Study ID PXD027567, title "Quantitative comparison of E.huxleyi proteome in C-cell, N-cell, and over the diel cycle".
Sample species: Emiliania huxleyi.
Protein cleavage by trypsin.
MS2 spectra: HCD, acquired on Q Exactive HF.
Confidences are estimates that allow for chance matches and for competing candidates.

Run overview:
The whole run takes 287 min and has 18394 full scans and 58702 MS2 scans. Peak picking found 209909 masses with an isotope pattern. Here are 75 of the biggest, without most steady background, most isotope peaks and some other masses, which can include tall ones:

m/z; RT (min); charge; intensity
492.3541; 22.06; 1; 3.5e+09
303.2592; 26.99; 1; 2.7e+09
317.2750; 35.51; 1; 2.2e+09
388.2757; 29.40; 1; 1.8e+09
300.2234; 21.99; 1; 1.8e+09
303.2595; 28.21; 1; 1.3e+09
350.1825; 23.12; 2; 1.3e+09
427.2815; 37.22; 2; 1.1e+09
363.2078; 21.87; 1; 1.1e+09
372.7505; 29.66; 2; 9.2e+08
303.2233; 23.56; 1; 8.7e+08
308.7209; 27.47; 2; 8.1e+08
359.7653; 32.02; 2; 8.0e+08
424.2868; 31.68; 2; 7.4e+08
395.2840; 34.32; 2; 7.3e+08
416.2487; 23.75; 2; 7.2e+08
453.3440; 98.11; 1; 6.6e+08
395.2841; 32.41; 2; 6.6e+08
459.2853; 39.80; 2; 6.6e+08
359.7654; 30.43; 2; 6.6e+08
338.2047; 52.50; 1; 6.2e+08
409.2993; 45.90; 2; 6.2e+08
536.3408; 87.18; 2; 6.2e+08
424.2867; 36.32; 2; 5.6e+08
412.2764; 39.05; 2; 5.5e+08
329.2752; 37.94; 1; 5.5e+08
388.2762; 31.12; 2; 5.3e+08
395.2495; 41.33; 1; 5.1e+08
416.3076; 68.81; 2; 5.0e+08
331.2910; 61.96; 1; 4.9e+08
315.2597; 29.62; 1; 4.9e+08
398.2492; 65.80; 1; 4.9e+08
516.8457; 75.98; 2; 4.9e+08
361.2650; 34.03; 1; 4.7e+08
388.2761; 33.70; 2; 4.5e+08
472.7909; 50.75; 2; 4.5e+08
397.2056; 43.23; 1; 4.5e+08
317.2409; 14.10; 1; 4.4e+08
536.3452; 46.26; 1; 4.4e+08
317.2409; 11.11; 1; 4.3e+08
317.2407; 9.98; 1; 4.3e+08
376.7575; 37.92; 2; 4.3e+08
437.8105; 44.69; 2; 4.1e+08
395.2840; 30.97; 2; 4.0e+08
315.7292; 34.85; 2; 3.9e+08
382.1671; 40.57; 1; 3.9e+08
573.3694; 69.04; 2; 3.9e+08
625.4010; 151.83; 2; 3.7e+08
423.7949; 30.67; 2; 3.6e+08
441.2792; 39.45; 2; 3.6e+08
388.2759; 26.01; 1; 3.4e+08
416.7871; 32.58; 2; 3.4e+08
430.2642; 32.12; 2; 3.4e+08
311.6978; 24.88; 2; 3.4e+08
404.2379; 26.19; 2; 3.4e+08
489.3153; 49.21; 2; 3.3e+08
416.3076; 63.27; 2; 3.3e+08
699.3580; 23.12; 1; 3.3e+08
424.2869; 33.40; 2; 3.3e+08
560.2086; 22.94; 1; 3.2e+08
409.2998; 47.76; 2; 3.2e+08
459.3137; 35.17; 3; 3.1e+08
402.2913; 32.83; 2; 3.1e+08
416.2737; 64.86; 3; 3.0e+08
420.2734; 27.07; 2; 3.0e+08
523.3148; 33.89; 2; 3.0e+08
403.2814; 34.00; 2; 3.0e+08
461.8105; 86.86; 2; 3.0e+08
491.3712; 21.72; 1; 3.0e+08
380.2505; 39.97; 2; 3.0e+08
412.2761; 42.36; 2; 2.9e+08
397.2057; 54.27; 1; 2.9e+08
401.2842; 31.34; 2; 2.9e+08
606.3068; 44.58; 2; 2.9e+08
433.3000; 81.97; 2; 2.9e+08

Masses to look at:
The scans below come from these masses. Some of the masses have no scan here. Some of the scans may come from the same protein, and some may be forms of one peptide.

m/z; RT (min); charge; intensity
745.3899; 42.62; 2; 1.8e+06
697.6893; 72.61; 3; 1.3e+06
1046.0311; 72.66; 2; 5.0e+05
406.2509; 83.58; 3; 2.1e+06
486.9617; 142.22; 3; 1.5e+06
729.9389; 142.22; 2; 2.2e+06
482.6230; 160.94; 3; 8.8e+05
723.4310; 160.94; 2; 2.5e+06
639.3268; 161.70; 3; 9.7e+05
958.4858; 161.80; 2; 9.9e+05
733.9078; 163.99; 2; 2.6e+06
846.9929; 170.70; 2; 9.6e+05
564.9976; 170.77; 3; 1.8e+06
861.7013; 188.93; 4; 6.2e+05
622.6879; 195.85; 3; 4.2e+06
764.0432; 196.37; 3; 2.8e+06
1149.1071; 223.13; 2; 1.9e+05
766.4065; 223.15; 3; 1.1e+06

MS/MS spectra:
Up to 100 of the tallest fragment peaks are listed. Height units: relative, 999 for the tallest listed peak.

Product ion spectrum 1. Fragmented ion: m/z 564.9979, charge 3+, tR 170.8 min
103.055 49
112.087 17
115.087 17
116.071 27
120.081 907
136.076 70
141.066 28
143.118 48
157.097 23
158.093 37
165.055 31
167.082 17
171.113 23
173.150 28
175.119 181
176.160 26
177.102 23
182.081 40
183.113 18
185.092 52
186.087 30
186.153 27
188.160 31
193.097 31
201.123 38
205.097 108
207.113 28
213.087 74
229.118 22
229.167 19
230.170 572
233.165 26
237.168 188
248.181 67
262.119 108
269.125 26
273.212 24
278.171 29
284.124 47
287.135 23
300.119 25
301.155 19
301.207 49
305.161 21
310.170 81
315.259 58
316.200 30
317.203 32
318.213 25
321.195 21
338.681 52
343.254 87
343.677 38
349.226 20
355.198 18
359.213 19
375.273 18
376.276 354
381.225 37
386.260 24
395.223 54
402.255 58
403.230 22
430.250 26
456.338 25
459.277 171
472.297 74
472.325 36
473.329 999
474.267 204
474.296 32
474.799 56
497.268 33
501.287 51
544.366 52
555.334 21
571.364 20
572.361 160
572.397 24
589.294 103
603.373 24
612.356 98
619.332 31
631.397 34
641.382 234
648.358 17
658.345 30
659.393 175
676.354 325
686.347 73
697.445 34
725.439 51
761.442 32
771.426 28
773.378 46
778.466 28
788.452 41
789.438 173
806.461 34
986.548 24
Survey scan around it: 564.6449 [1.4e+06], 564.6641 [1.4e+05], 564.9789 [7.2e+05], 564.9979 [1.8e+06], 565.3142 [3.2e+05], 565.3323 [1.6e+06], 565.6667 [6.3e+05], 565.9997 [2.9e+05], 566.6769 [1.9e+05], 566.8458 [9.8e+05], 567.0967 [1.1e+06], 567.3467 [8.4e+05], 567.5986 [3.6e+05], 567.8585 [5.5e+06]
Fragment assignments: y1 +K[TMT6plex] (376.276); y2 +P (473.329); y2^2 (237.168); y3 +V (572.397); b1 +[TMT6plex]-I (343.254); b2 +E (472.297); b3 +M[Oxidation] (619.332); b4 +G (676.354); b5 +L (789.438); b3-CH4SO (555.334); b4-CH4SO (612.356); b4-H2O (658.345); b5-CH4SO (725.439); b5-H2O (771.426); b8-CH4SO (986.548); a1 (315.259); a4 (648.358); a5 (761.442); internal GL-CO (143.118); internal GL (171.113); internal FG-CO (177.102); internal GGA (186.087); internal FG (205.097); internal FGG (262.119); Imm-F (120.081); whole tag (230.170)
Likeliest peptide: [TMT6plex]-IEM[Oxidation]GLFGGAVPK[TMT6plex] - 99%
From: Peptidyl-prolyl cis-trans isomerase (EHUX00137_LOCUS37363, A0A7S3WWY7)

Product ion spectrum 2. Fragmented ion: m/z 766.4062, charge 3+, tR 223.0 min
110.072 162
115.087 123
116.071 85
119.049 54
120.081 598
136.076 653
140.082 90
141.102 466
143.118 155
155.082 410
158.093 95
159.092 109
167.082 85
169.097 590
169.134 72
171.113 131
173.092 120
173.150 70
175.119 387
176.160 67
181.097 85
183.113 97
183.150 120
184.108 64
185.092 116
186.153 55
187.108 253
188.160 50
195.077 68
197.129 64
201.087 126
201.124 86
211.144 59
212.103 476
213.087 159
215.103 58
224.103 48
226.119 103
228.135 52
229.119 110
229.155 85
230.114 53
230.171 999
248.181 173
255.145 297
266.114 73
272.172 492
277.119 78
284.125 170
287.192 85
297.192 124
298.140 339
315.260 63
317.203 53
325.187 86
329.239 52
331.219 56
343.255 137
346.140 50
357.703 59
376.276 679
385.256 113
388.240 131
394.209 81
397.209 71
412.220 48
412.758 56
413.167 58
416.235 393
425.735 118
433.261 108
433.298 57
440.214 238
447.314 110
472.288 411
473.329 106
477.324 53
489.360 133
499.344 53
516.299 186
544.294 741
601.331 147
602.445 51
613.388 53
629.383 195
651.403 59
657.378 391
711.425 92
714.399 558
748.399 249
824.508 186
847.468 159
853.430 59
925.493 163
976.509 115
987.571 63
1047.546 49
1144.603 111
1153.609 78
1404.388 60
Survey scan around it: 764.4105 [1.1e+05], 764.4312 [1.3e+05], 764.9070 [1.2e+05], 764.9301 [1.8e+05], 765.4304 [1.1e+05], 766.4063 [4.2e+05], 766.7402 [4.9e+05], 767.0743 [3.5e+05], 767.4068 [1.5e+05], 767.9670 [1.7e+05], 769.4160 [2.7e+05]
Fragment assignments: y1 +R (175.119); y2 +P (272.172); y3 +L (385.256); y4 +S (472.288); y5 +E (601.331); y6 +F (748.399); y7 +V (847.468); y8 +E (976.509); y9 +A (1047.546); y10 +P (1144.603); b1 +[TMT6plex]-G (287.192); b2 +E (416.235); b3 +Q (544.294); b4 +L (657.378); b5 +G (714.399); b8 +PGG (925.493); b10 +LD (1153.609); y1-NH3 (158.093); y2-NH3 (255.145); y4-NH3^2 (228.135); a2 (388.240); a3 (516.299); a4 (629.383); internal GPG (212.103); internal DPA (284.125); internal PAE (298.140); internal LGPG (325.187); internal LDPA (397.209); internal DPAE (413.167); internal PGGLD (440.214); Imm-F (120.081); whole tag (230.171)
Likeliest peptide: [TMT6plex]-GEQLGPGGLDPAEVFESLPR - 99%
From: Hsp90 chaperone protein kinase-targeting subunit (EHUX00137_LOCUS11343, R1E445)

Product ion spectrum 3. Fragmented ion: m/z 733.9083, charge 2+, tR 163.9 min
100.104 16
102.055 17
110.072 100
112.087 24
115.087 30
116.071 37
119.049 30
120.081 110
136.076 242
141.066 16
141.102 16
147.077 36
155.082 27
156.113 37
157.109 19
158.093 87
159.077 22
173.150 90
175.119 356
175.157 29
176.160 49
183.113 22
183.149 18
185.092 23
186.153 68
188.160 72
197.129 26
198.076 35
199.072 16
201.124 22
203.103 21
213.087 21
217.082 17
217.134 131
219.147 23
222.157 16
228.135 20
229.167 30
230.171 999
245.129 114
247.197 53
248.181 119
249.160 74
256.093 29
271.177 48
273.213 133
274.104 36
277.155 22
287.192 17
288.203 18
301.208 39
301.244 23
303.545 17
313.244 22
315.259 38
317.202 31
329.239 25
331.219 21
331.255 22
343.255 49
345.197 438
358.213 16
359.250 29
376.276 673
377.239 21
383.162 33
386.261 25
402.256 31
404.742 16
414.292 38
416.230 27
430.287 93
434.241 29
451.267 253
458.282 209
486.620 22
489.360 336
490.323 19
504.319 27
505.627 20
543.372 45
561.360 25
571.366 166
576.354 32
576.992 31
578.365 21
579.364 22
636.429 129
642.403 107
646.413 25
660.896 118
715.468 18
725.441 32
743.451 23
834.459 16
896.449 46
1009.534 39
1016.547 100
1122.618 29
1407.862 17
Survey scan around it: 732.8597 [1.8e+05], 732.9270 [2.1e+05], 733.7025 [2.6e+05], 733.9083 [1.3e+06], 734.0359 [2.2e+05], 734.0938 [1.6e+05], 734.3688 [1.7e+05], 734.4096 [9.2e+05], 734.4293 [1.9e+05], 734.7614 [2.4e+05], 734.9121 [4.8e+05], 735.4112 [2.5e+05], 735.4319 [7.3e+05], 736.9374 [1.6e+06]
Fragment assignments: y1 +R (175.119); y2 +L (288.203); y3 +Y (451.267); y8 (896.449); y9 +L (1009.534); y10 +L (1122.618); b1 +[TMT6plex]-D (345.197); b2 +L (458.282); b3 +L (571.366); b4 +A (642.403); b5 +T (743.451); b8 +TGD (1016.547); y1-H2O (157.109); y1-NH3 (158.093); y2-NH3 (271.177); y3-NH3 (434.241); b5-H2O (725.441); a1 (317.202); a2 (430.287); a3 (543.372); internal TGD-H2O (256.093); internal TGD (274.104); Imm-R-NH3 (112.087); Imm-Y (136.076); whole tag (230.171)
Likeliest peptide: [TMT6plex]-DLLATTGDYLR - 99%
From: Uncharacterized protein (EHUX00137_LOCUS34297, R1DBQ2)

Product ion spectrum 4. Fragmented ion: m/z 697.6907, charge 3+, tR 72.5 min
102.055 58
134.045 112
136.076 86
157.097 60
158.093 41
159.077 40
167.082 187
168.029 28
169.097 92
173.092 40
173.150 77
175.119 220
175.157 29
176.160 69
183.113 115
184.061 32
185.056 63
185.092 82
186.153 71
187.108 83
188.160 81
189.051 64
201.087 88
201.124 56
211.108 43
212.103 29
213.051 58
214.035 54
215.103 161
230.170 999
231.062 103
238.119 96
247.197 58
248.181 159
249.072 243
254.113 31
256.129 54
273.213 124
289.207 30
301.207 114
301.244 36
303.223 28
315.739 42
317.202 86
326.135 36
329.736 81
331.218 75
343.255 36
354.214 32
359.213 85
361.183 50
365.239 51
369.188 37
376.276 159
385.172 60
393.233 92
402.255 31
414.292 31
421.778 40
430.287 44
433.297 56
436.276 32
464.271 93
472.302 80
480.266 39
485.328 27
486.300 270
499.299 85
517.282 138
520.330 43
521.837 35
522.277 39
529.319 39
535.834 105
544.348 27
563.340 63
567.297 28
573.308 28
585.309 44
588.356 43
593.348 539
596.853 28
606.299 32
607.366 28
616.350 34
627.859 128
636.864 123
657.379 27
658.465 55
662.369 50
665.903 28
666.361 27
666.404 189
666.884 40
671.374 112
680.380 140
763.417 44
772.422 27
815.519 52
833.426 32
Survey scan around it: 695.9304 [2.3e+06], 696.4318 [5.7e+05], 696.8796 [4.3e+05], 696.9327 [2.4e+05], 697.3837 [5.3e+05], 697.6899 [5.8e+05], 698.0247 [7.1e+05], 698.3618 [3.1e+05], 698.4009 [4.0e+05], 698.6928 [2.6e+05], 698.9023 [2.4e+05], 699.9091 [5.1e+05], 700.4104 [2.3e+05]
Fragment assignments: y1 +D (134.045); y2 +D (249.072); b1 +[TMT6plex]-A (301.207); b2 +K[TMT6plex] (658.465); b2^2 (329.736); b4^2 +PS (421.778); b5^2 +E (486.300); b6^2 +V (535.834); b7^2 +D (593.348); b8^2 +S (636.864); b9^2 +S (680.380); b11^2 +PS (772.422); y2-H2O (231.062); b8-H2O^2 (627.859); b9-H2O^2 (671.374); b11-H2O^2 (763.417); a1 (273.213); internal PSA-H2O (238.119); internal PSA (256.129); internal PSAE (385.172); Imm-E (102.055); whole tag (230.170)
Likeliest peptide: [TMT6plex]-AK[TMT6plex]PSEVDSSPSAEVDD - 99%
From: Hsp90 chaperone protein kinase-targeting subunit (EHUX00137_LOCUS11343, R1E445)

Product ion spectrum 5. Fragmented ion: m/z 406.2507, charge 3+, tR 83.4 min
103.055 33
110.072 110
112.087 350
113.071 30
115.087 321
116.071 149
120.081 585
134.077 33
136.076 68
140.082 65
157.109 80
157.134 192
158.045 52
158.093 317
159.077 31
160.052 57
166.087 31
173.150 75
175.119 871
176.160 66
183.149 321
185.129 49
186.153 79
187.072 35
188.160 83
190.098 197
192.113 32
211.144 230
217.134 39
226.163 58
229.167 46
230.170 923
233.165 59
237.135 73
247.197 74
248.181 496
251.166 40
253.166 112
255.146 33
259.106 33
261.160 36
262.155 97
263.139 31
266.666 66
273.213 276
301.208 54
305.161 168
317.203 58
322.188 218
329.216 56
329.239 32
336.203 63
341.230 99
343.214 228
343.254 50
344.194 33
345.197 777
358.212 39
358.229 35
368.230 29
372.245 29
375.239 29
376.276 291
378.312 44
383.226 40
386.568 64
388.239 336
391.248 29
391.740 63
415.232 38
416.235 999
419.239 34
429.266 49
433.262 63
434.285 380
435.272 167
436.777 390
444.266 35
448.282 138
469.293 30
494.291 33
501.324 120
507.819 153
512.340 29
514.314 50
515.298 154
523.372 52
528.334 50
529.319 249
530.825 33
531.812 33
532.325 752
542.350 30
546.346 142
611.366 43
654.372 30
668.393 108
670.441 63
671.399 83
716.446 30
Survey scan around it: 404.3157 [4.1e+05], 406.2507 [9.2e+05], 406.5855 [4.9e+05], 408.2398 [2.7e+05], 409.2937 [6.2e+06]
Fragment assignments: y1 +R (175.119); y2 +F (322.188); y3 +L (435.272); y4 +P (532.325); y4^2 (266.666); y7^2 +AIR (436.777); b1 +[TMT6plex]-D (345.197); b2 +A (416.235); b3 +I (529.319); b4^2 +R (343.214); b5^2 +P (391.740); b6^2 +L (448.282); y1-H2O (157.109); y1-NH3 (158.093); y2-NH3 (305.161); y4-H2O (514.314); y4-NH3 (515.298); y5-NH3 (671.399); y5-NH3^2 (336.203); b4-NH3 (668.393); b5-NH3^2 (383.226); a1 (317.203); a2 (388.239); a3 (501.324); internal AI-CO (157.134); internal PL-CO (183.149); internal AI (185.129); internal PL (211.144); internal LF-CO (233.165); internal LF (261.160); internal AIR (341.230); internal PLF (358.212); Imm-R-NH3 (112.087); Imm-F (120.081); whole tag (230.170)
Likeliest peptide: [TMT6plex]-DAIRPLFR - 99%
From: Hsp90 chaperone protein kinase-targeting subunit (EHUX00137_LOCUS11343, R1E445)

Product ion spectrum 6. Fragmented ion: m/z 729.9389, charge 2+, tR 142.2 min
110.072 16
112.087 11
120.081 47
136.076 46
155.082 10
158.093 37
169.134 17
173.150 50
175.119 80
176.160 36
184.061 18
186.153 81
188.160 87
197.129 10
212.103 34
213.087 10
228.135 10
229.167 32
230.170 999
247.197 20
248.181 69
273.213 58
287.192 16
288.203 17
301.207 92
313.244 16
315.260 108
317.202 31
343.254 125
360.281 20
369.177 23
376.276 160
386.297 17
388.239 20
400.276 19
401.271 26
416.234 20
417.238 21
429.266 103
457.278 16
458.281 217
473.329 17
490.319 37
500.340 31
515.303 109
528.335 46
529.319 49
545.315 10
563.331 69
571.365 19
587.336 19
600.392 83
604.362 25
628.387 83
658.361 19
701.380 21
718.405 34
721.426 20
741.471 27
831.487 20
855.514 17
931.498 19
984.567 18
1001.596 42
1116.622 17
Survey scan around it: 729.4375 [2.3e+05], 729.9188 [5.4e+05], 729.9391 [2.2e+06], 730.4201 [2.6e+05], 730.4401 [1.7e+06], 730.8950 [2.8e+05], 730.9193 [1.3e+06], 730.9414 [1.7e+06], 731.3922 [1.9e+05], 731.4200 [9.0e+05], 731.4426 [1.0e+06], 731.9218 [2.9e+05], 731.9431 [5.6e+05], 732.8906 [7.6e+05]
Fragment assignments: y1 +K[TMT6plex] (376.276); y2 +N (490.319); y3 +N (604.362); y4 +N (718.405); y5 +L (831.487); y7 +GL (1001.596); y8 +D (1116.622); b1 +[TMT6plex]-L (343.254); b2 +D (458.281); b3 +G (515.303); b4 +L (628.387); b5 +L (741.471); b6 +N (855.514); y3-NH3 (587.336); y4-NH3 (701.380); y7-NH3 (984.567); a1 (315.260); a4 (600.392); precursor-NH3^2 (721.426); whole tag (230.170)
Likeliest peptide: [TMT6plex]-LDGLLNNNK[TMT6plex] - 99%
From: Uncharacterized protein (EHUX00137_LOCUS34297, R1DBQ2)

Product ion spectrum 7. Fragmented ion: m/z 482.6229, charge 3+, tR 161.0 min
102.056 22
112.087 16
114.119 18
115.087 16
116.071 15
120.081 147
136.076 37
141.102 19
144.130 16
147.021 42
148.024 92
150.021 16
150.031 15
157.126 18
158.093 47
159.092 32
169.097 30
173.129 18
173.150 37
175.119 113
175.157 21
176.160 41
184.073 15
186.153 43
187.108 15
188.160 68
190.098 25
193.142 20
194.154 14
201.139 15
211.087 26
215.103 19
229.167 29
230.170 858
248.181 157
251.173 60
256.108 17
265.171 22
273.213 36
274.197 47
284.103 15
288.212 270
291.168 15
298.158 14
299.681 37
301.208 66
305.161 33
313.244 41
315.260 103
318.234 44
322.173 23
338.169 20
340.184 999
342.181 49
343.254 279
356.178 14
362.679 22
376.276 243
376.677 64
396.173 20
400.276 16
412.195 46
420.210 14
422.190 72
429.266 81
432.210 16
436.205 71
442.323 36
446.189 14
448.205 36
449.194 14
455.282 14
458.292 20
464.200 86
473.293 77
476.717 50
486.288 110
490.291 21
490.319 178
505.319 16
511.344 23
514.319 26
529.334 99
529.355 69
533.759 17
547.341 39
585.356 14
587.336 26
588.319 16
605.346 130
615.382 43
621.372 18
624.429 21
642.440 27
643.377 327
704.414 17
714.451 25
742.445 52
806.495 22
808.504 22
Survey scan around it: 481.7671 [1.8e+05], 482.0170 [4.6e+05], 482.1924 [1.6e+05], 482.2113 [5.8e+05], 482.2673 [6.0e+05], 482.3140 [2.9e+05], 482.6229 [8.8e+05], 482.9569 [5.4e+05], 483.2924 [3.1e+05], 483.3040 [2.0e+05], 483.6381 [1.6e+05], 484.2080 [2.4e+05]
Fragment assignments: y1 +K[TMT6plex] (376.276); y2 +N (490.319); y3 +D (605.346); y4 +V (704.414); b1 +[TMT6plex]-I (343.254); b2 +W (529.334); b3 +N (643.377); b4 +V (742.445); y2-NH3 (473.293); y3-H2O (587.336); y3-NH3 (588.319); a1 (315.260); a3 (615.382); a4 (714.451); Imm-W (159.092); whole tag (230.170)
Likeliest peptide: [TMT6plex]-IWNVVDNK[TMT6plex] - 99%
From: Uncharacterized protein (EHUX00137_LOCUS34297, R1DBQ2)

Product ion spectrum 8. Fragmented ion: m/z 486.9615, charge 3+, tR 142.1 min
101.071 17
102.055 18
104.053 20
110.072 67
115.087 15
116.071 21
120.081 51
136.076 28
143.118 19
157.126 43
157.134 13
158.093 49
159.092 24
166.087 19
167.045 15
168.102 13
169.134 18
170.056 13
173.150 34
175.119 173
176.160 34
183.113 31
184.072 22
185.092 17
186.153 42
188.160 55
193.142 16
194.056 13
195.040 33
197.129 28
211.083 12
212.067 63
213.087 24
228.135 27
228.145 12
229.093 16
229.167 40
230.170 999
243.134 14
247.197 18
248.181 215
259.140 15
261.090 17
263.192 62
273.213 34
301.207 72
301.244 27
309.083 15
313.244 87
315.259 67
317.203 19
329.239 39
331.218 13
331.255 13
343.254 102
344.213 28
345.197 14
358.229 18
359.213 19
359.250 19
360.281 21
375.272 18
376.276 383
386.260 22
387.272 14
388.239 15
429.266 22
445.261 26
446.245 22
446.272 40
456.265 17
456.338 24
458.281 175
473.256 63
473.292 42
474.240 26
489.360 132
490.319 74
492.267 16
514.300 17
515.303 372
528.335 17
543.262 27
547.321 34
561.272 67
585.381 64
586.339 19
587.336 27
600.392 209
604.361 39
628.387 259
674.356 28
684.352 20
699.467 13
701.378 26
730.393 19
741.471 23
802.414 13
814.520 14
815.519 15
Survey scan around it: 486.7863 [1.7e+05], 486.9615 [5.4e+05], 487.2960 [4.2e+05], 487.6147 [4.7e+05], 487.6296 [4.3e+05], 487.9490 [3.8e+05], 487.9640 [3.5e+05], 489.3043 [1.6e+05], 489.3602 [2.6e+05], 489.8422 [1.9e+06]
Same neutral mass as scan 6, at another charge and at about the same time. Recurring here: that scan's b1, b2, b3, b4, b5, y1, y2 and y3.
Fragment assignments: y1 +K[TMT6plex] (376.276); y2 +N (490.319); y3 +N (604.361); b1 +[TMT6plex]-L (343.254); b2 +D (458.281); b3 +G (515.303); b4 +L (628.387); b5 +L (741.471); y1-NH3 (359.250); y2-NH3 (473.292); y3-NH3 (587.336); y4-NH3 (701.378); a1 (315.259); a4 (600.392); whole tag (230.170)
Likeliest peptide: [TMT6plex]-LDGLLNNNK[TMT6plex] - 99%
From: Uncharacterized protein (EHUX00137_LOCUS34297, R1DBQ2)

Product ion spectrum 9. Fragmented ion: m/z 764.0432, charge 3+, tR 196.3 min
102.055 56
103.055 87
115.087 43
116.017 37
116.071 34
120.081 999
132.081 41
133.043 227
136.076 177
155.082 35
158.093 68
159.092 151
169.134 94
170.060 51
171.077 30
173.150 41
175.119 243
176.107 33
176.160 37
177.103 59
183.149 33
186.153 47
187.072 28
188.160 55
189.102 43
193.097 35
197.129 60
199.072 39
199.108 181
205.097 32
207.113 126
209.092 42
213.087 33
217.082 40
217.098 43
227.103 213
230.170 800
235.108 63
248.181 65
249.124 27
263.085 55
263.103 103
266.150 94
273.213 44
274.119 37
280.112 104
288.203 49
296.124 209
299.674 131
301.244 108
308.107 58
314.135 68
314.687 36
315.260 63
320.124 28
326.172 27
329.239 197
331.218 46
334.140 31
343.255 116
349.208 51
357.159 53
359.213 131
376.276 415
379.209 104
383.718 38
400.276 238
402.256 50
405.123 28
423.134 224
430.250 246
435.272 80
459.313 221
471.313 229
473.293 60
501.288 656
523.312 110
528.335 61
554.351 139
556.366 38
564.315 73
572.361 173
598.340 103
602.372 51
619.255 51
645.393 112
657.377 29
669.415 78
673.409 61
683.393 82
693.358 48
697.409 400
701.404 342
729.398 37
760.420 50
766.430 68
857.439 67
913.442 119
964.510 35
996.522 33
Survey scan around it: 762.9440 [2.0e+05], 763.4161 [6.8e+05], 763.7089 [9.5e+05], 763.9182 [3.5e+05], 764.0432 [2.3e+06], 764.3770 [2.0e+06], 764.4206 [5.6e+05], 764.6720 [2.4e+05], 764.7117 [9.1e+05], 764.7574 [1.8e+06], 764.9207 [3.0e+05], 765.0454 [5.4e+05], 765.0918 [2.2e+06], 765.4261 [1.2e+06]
Fragment assignments: y1 +R (175.119); y2 +L (288.203); y3 +F (435.272); y4 +E (564.315); y5 +E (693.358); y7 +GY (913.442); b1 +[TMT6plex]-V (329.239); b2 +A (400.276); b3 +A (471.313); b4 +T (572.361); b5 +E (701.404); y1-NH3 (158.093); b4-H2O (554.351); b5-H2O (683.393); b8-H2O (996.522); a1 (301.244); a5 (673.409); internal PES-H2O (296.124); internal PES (314.135); Imm-E (102.055); Imm-F (120.081); Imm-Y (136.076); whole tag (230.170)
Likeliest peptide: [TMT6plex]-VAATEPESFTDGYEEFLR - 99%
From: Hsp90 chaperone protein kinase-targeting subunit (EHUX00137_LOCUS11343, R1E445)

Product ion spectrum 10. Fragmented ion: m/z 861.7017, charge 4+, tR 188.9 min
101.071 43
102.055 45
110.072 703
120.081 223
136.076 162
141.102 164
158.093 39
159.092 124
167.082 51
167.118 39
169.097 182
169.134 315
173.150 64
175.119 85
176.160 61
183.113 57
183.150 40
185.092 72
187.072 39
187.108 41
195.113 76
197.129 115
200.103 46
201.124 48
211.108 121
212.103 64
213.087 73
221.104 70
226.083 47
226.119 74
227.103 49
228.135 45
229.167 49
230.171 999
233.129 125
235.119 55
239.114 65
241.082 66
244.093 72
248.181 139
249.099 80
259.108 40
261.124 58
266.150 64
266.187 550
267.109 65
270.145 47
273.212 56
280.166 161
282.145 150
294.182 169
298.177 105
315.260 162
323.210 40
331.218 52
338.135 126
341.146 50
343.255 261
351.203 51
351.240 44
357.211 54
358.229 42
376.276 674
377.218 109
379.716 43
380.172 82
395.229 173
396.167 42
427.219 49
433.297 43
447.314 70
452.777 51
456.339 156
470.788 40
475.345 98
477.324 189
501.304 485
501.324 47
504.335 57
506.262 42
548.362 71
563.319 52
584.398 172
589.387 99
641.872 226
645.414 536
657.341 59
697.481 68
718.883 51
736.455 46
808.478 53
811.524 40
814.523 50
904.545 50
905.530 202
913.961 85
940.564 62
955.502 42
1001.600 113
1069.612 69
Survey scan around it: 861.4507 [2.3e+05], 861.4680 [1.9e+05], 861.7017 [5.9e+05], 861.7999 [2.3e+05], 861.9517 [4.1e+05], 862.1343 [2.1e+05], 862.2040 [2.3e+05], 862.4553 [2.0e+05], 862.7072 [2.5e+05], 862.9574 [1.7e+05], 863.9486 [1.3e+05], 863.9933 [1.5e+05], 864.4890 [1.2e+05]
Fragment assignments: y1 +K[TMT6plex] (376.276); y2 +T (477.324); y3 +A (548.362); y4 +P (645.414); y4^2 (323.210); y5 +Y (808.478); y6 +P (905.530); b1 +[TMT6plex]-I (343.255); b2 +I (456.339); b3 +Q (584.398); b4 +L (697.481); b5 +N (811.524); b6 +E (940.564); b7 +E (1069.612); b10^2 +THE (718.883); b13^2 +FNE (913.961); a1 (315.260); internal PAT (270.145); Imm-Q (101.071); Imm-E (102.055); Imm-H (110.072); Imm-F (120.081); Imm-Y (136.076); whole tag (230.171)
Likeliest peptide: [TMT6plex]-IIQLNEETHEFNEVAQFEHPYPATK[TMT6plex] via the M+1 peak - 99%
From: Uncharacterized protein (EHUX00137_LOCUS34297, R1DBQ2)

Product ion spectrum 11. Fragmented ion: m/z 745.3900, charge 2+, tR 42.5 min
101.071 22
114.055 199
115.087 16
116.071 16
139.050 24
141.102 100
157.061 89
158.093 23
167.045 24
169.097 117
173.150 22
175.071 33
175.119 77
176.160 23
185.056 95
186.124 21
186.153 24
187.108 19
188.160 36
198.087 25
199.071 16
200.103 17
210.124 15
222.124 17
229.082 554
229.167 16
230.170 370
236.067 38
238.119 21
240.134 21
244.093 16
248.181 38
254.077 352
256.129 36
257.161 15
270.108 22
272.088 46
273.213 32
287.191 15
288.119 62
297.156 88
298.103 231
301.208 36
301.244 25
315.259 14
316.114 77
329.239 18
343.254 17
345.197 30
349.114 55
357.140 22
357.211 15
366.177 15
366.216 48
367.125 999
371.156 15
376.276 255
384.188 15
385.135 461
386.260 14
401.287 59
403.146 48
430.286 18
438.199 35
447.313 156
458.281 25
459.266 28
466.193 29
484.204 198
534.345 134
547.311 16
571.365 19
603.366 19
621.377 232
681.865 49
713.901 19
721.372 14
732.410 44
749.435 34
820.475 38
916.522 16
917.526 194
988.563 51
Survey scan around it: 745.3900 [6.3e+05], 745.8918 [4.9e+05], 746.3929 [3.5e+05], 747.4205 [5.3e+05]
Fragment assignments: y1 +K[TMT6plex] (376.276); y2 +A (447.313); y3 +S (534.345); y4 +S (621.377); y5 +Q (749.435); y6 +A (820.475); y7 +P (917.526); y7^2 (459.266); y8 +A (988.563); b1 +[Acetyl]-A (114.055); b2 +D (229.082); b3 +S (316.114); b4 +S (403.146); y2-NH3 (430.286); y4-H2O (603.366); y5-NH3 (732.410); b3-H2O (298.103); b4-H2O (385.135); b5-H2O (484.204); a3 (288.119); internal AP-CO (141.102); internal SS-H2O (157.061); internal AP (169.097); internal SS (175.071); internal SV (187.108); internal AQ (200.103); internal APA (240.134); internal PAQ (297.156); internal PAQS (384.188); Imm-Q (101.071); whole tag (230.170)
Likeliest peptide: [Acetyl]-ADSSVAPAQSSAK[TMT6plex] - 99%
From: Uncharacterized protein (EHUX00137_LOCUS34297, R1DBQ2)

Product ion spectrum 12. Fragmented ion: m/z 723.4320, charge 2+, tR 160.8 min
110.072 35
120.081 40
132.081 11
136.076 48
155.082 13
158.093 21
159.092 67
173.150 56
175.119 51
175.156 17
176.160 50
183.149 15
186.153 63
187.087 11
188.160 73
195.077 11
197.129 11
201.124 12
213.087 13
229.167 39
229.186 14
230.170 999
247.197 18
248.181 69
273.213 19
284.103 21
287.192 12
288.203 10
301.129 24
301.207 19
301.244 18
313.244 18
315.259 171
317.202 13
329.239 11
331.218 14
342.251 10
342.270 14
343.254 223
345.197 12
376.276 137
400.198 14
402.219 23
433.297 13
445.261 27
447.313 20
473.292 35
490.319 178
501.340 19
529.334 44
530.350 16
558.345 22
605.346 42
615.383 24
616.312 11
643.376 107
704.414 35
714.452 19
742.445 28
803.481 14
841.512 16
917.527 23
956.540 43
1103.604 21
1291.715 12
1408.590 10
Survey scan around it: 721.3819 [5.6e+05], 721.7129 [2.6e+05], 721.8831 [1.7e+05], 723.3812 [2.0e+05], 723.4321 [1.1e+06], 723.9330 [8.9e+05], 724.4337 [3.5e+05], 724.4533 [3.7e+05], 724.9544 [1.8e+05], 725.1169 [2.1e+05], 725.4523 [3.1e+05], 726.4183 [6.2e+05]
Same neutral mass as scan 7, in a different charge state and at about the same time. The peaks in common include that scan's b1, b2, b3, b4, y1, y2, y3 and y4.
Fragment assignments: y1 +K[TMT6plex] (376.276); y2 +N (490.319); y3 +D (605.346); y4 +V (704.414); y5 +V (803.481); y6 +N (917.527); y7 +W (1103.604); b1 +[TMT6plex]-I (343.254); b2 +W (529.334); b3 +N (643.376); b4 +V (742.445); b5 +V (841.512); b6 +D (956.540); y2-NH3 (473.292); a1 (315.259); a2 (501.340); a3 (615.383); a4 (714.452); internal WNV (400.198); Imm-W (159.092); whole tag (230.170)
Likeliest peptide: [TMT6plex]-IWNVVDNK[TMT6plex] - 99%
From: Uncharacterized protein (EHUX00137_LOCUS34297, R1DBQ2)

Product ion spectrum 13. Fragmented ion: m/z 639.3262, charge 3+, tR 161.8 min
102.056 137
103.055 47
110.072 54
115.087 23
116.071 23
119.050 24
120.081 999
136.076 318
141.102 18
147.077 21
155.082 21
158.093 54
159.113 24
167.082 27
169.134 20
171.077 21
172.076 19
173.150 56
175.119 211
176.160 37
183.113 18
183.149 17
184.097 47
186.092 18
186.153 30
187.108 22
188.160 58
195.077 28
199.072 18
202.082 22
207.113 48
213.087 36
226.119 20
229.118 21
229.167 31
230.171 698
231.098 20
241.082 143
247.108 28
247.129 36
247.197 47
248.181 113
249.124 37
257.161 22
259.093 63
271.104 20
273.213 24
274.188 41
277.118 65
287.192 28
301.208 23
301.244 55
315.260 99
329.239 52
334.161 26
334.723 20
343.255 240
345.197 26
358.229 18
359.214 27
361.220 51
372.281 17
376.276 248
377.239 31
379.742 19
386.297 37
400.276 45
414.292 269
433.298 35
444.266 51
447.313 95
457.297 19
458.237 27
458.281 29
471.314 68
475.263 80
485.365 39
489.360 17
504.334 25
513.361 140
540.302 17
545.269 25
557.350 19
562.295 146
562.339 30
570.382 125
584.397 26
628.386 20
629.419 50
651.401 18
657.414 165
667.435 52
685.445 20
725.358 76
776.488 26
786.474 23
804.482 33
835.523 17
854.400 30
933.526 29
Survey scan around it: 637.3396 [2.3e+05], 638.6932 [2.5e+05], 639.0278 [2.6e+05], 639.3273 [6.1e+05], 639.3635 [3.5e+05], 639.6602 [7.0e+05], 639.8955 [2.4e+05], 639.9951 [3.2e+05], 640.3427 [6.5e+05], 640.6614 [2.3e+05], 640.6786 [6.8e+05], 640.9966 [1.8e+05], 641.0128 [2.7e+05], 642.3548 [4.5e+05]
Fragment assignments: y1 +R (175.119); y2 +V (274.188); y3 +S (361.220); y4 +N (475.263); y5 +S (562.295); y6 +Y (725.358); y7 +E (854.400); b1 +[TMT6plex]-L (343.255); b2 +A (414.292); b3 +V (513.361); b4 +G (570.382); b5 +S (657.414); b6 +F (804.482); b7 +E (933.526); y1-NH3 (158.093); y2-NH3 (257.161); y4-NH3 (458.237); y5-NH3 (545.269); b6-H2O (786.474); a1 (315.260); a2 (386.297); a3 (485.365); a5 (629.419); a6 (776.488); internal SV-CO (159.113); internal SV (187.108); internal SN (202.082); internal EE-CO (231.098); internal EE-H2O (241.082); internal FE-CO (249.124); internal EE (259.093); internal FE (277.118); Imm-E (102.056); Imm-F (120.081); Imm-Y (136.076); whole tag (230.171)
Likeliest peptide: [TMT6plex]-LAVGSFEEEYSNSVR - 99%
From: Uncharacterized protein (EHUX00137_LOCUS34297, R1DBQ2)

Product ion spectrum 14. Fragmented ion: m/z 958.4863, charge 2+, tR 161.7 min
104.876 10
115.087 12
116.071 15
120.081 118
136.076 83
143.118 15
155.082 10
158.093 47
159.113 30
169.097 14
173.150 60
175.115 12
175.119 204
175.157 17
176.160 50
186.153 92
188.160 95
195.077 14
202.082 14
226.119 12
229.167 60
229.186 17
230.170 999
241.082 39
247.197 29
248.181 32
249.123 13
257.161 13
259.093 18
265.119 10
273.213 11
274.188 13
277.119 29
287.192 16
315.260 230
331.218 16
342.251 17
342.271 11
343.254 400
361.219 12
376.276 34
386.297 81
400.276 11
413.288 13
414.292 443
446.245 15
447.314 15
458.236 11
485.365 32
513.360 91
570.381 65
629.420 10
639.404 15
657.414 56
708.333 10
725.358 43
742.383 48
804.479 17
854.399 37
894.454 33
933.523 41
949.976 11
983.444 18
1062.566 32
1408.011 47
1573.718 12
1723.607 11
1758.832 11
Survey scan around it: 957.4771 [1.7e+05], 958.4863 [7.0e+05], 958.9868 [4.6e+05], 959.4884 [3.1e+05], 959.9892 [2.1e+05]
Same neutral mass as scan 13, at another charge and at about the same time. Shared peaks include scan 13's b5, b6, b7, y1, y2, y3, y6 and y7.
Fragment assignments: y1 +R (175.119); y2 +V (274.188); y3 +S (361.219); y6 +YSN (725.358); y7 +E (854.399); y8 +E (983.444); y14 (1573.718); b1 +[TMT6plex]-L (343.254); b2 +A (414.292); b3 +V (513.360); b4 +G (570.381); b5 +S (657.414); b6 +F (804.479); b7 +E (933.523); b8 +E (1062.566); y1-NH3 (158.093); y2-NH3 (257.161); y4-NH3 (458.236); y6-NH3 (708.333); b5-H2O (639.404); a1 (315.260); a2 (386.297); a3 (485.365); a5 (629.420); precursor-NH3^2 (949.976); internal SN (202.082); internal EE-H2O (241.082); internal FE-CO (249.123); internal EE (259.093); internal FE (277.119); Imm-F (120.081); Imm-Y (136.076); whole tag (230.170)
Likeliest peptide: [TMT6plex]-LAVGSFEEEYSNSVR - 99%
From: Uncharacterized protein (EHUX00137_LOCUS34297, R1DBQ2)

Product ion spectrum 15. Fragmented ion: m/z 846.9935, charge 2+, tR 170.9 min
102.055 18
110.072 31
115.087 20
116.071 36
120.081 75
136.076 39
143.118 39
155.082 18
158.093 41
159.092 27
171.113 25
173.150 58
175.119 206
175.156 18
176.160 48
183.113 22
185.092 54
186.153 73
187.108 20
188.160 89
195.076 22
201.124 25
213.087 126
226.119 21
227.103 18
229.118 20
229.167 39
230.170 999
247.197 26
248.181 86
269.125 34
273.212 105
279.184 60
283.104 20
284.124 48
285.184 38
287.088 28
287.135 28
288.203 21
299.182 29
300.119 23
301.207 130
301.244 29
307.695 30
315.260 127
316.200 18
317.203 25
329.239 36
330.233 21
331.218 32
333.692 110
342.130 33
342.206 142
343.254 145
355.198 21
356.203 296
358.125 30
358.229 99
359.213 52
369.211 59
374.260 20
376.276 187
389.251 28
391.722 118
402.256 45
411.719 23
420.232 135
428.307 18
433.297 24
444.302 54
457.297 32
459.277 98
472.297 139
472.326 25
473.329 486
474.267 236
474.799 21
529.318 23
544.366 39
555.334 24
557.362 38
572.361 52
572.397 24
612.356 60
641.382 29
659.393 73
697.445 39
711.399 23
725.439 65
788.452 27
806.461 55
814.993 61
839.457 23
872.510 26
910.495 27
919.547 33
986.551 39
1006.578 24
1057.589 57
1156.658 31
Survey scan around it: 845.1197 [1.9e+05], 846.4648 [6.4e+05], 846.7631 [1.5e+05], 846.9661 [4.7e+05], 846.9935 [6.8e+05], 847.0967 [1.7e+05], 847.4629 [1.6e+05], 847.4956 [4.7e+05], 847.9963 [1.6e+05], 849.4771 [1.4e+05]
Same neutral mass as scan 1, at another charge and at about the same time. Shared peaks include that scan's b1, b2, y1, y2 and y3.
Fragment assignments: y1 +K[TMT6plex] (376.276); y2 +P (473.329); y3 +V (572.397); b1 +[TMT6plex]-I (343.254); b2 +E (472.297); y9-NH3^2 (529.318); b3-CH4SO (555.334); b4-CH4SO (612.356); b5-CH4SO (725.439); b6-CH4SO (872.510); b8-CH4SO (986.551); b9-CH4SO (1057.589); b10-CH4SO (1156.658); a1 (315.260); a2 (444.302); precursor-CH4SO^2 (814.993); Imm-E (102.055); Imm-F (120.081); whole tag (230.170)
Likeliest peptide: [TMT6plex]-IEM[Oxidation]GLFGGAVPK[TMT6plex] - 90%
From: Peptidyl-prolyl cis-trans isomerase (EHUX00137_LOCUS37363, A0A7S3WWY7)
Probably mixed in: [TMT6plex]-ATGLSFLSPDAVER, 2+, precursor 846.46. Ions: y1 (175.119); b2 (402.256); b3 (459.277); y4 (474.267); b4 (572.361); b5 (659.393); b6 (806.461); b7 (919.547); b8 (1006.578)

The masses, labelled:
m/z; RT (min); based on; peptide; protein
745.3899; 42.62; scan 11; [Acetyl]-ADSSVAPAQSSAK[TMT6plex]; Uncharacterized protein (R1DBQ2)
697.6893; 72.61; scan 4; [TMT6plex]-AK[TMT6plex]PSEVDSSPSAEVDD; Hsp90 chaperone protein kinase-targeting subunit (R1E445)
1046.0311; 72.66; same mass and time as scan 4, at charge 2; [TMT6plex]-AK[TMT6plex]PSEVDSSPSAEVDD; Hsp90 chaperone protein kinase-targeting subunit (R1E445)
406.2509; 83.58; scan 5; [TMT6plex]-DAIRPLFR; Hsp90 chaperone protein kinase-targeting subunit (R1E445)
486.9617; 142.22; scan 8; [TMT6plex]-LDGLLNNNK[TMT6plex]; Uncharacterized protein (R1DBQ2)
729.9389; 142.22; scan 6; [TMT6plex]-LDGLLNNNK[TMT6plex]; Uncharacterized protein (R1DBQ2)
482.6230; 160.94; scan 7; [TMT6plex]-IWNVVDNK[TMT6plex]; Uncharacterized protein (R1DBQ2)
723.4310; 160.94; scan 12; [TMT6plex]-IWNVVDNK[TMT6plex]; Uncharacterized protein (R1DBQ2)
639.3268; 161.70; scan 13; [TMT6plex]-LAVGSFEEEYSNSVR; Uncharacterized protein (R1DBQ2)
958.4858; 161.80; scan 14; [TMT6plex]-LAVGSFEEEYSNSVR; Uncharacterized protein (R1DBQ2)
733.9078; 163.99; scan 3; [TMT6plex]-DLLATTGDYLR; Uncharacterized protein (R1DBQ2)
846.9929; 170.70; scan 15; [TMT6plex]-IEM[Oxidation]GLFGGAVPK[TMT6plex]; Peptidyl-prolyl cis-trans isomerase (A0A7S3WWY7)
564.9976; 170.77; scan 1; [TMT6plex]-IEM[Oxidation]GLFGGAVPK[TMT6plex]; Peptidyl-prolyl cis-trans isomerase (A0A7S3WWY7)
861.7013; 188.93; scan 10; [TMT6plex]-IIQLNEETHEFNEVAQFEHPYPATK[TMT6plex] via the M+1 peak; Uncharacterized protein (R1DBQ2)
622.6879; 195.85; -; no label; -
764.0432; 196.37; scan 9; [TMT6plex]-VAATEPESFTDGYEEFLR; Hsp90 chaperone protein kinase-targeting subunit (R1E445)
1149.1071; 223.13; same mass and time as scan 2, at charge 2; [TMT6plex]-GEQLGPGGLDPAEVFESLPR; Hsp90 chaperone protein kinase-targeting subunit (R1E445)
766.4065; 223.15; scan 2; [TMT6plex]-GEQLGPGGLDPAEVFESLPR; Hsp90 chaperone protein kinase-targeting subunit (R1E445)

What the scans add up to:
- Scans 2, 4, 5 and 9: 4 peptides of Hsp90 chaperone protein kinase-targeting subunit (EHUX00137_LOCUS11343, R1E445). These scans cover residues 108-125, 206-213, 267-286 and 345-360 of its 360 residues.
- Scans 3, 6, 7, 8, 10, 11, 12, 13 and 14: 6 peptides of Uncharacterized protein (EHUX00137_LOCUS34297, R1DBQ2). These scans cover residues 2-14, 42-81, 94-112 and 116-124 of its 342 residues.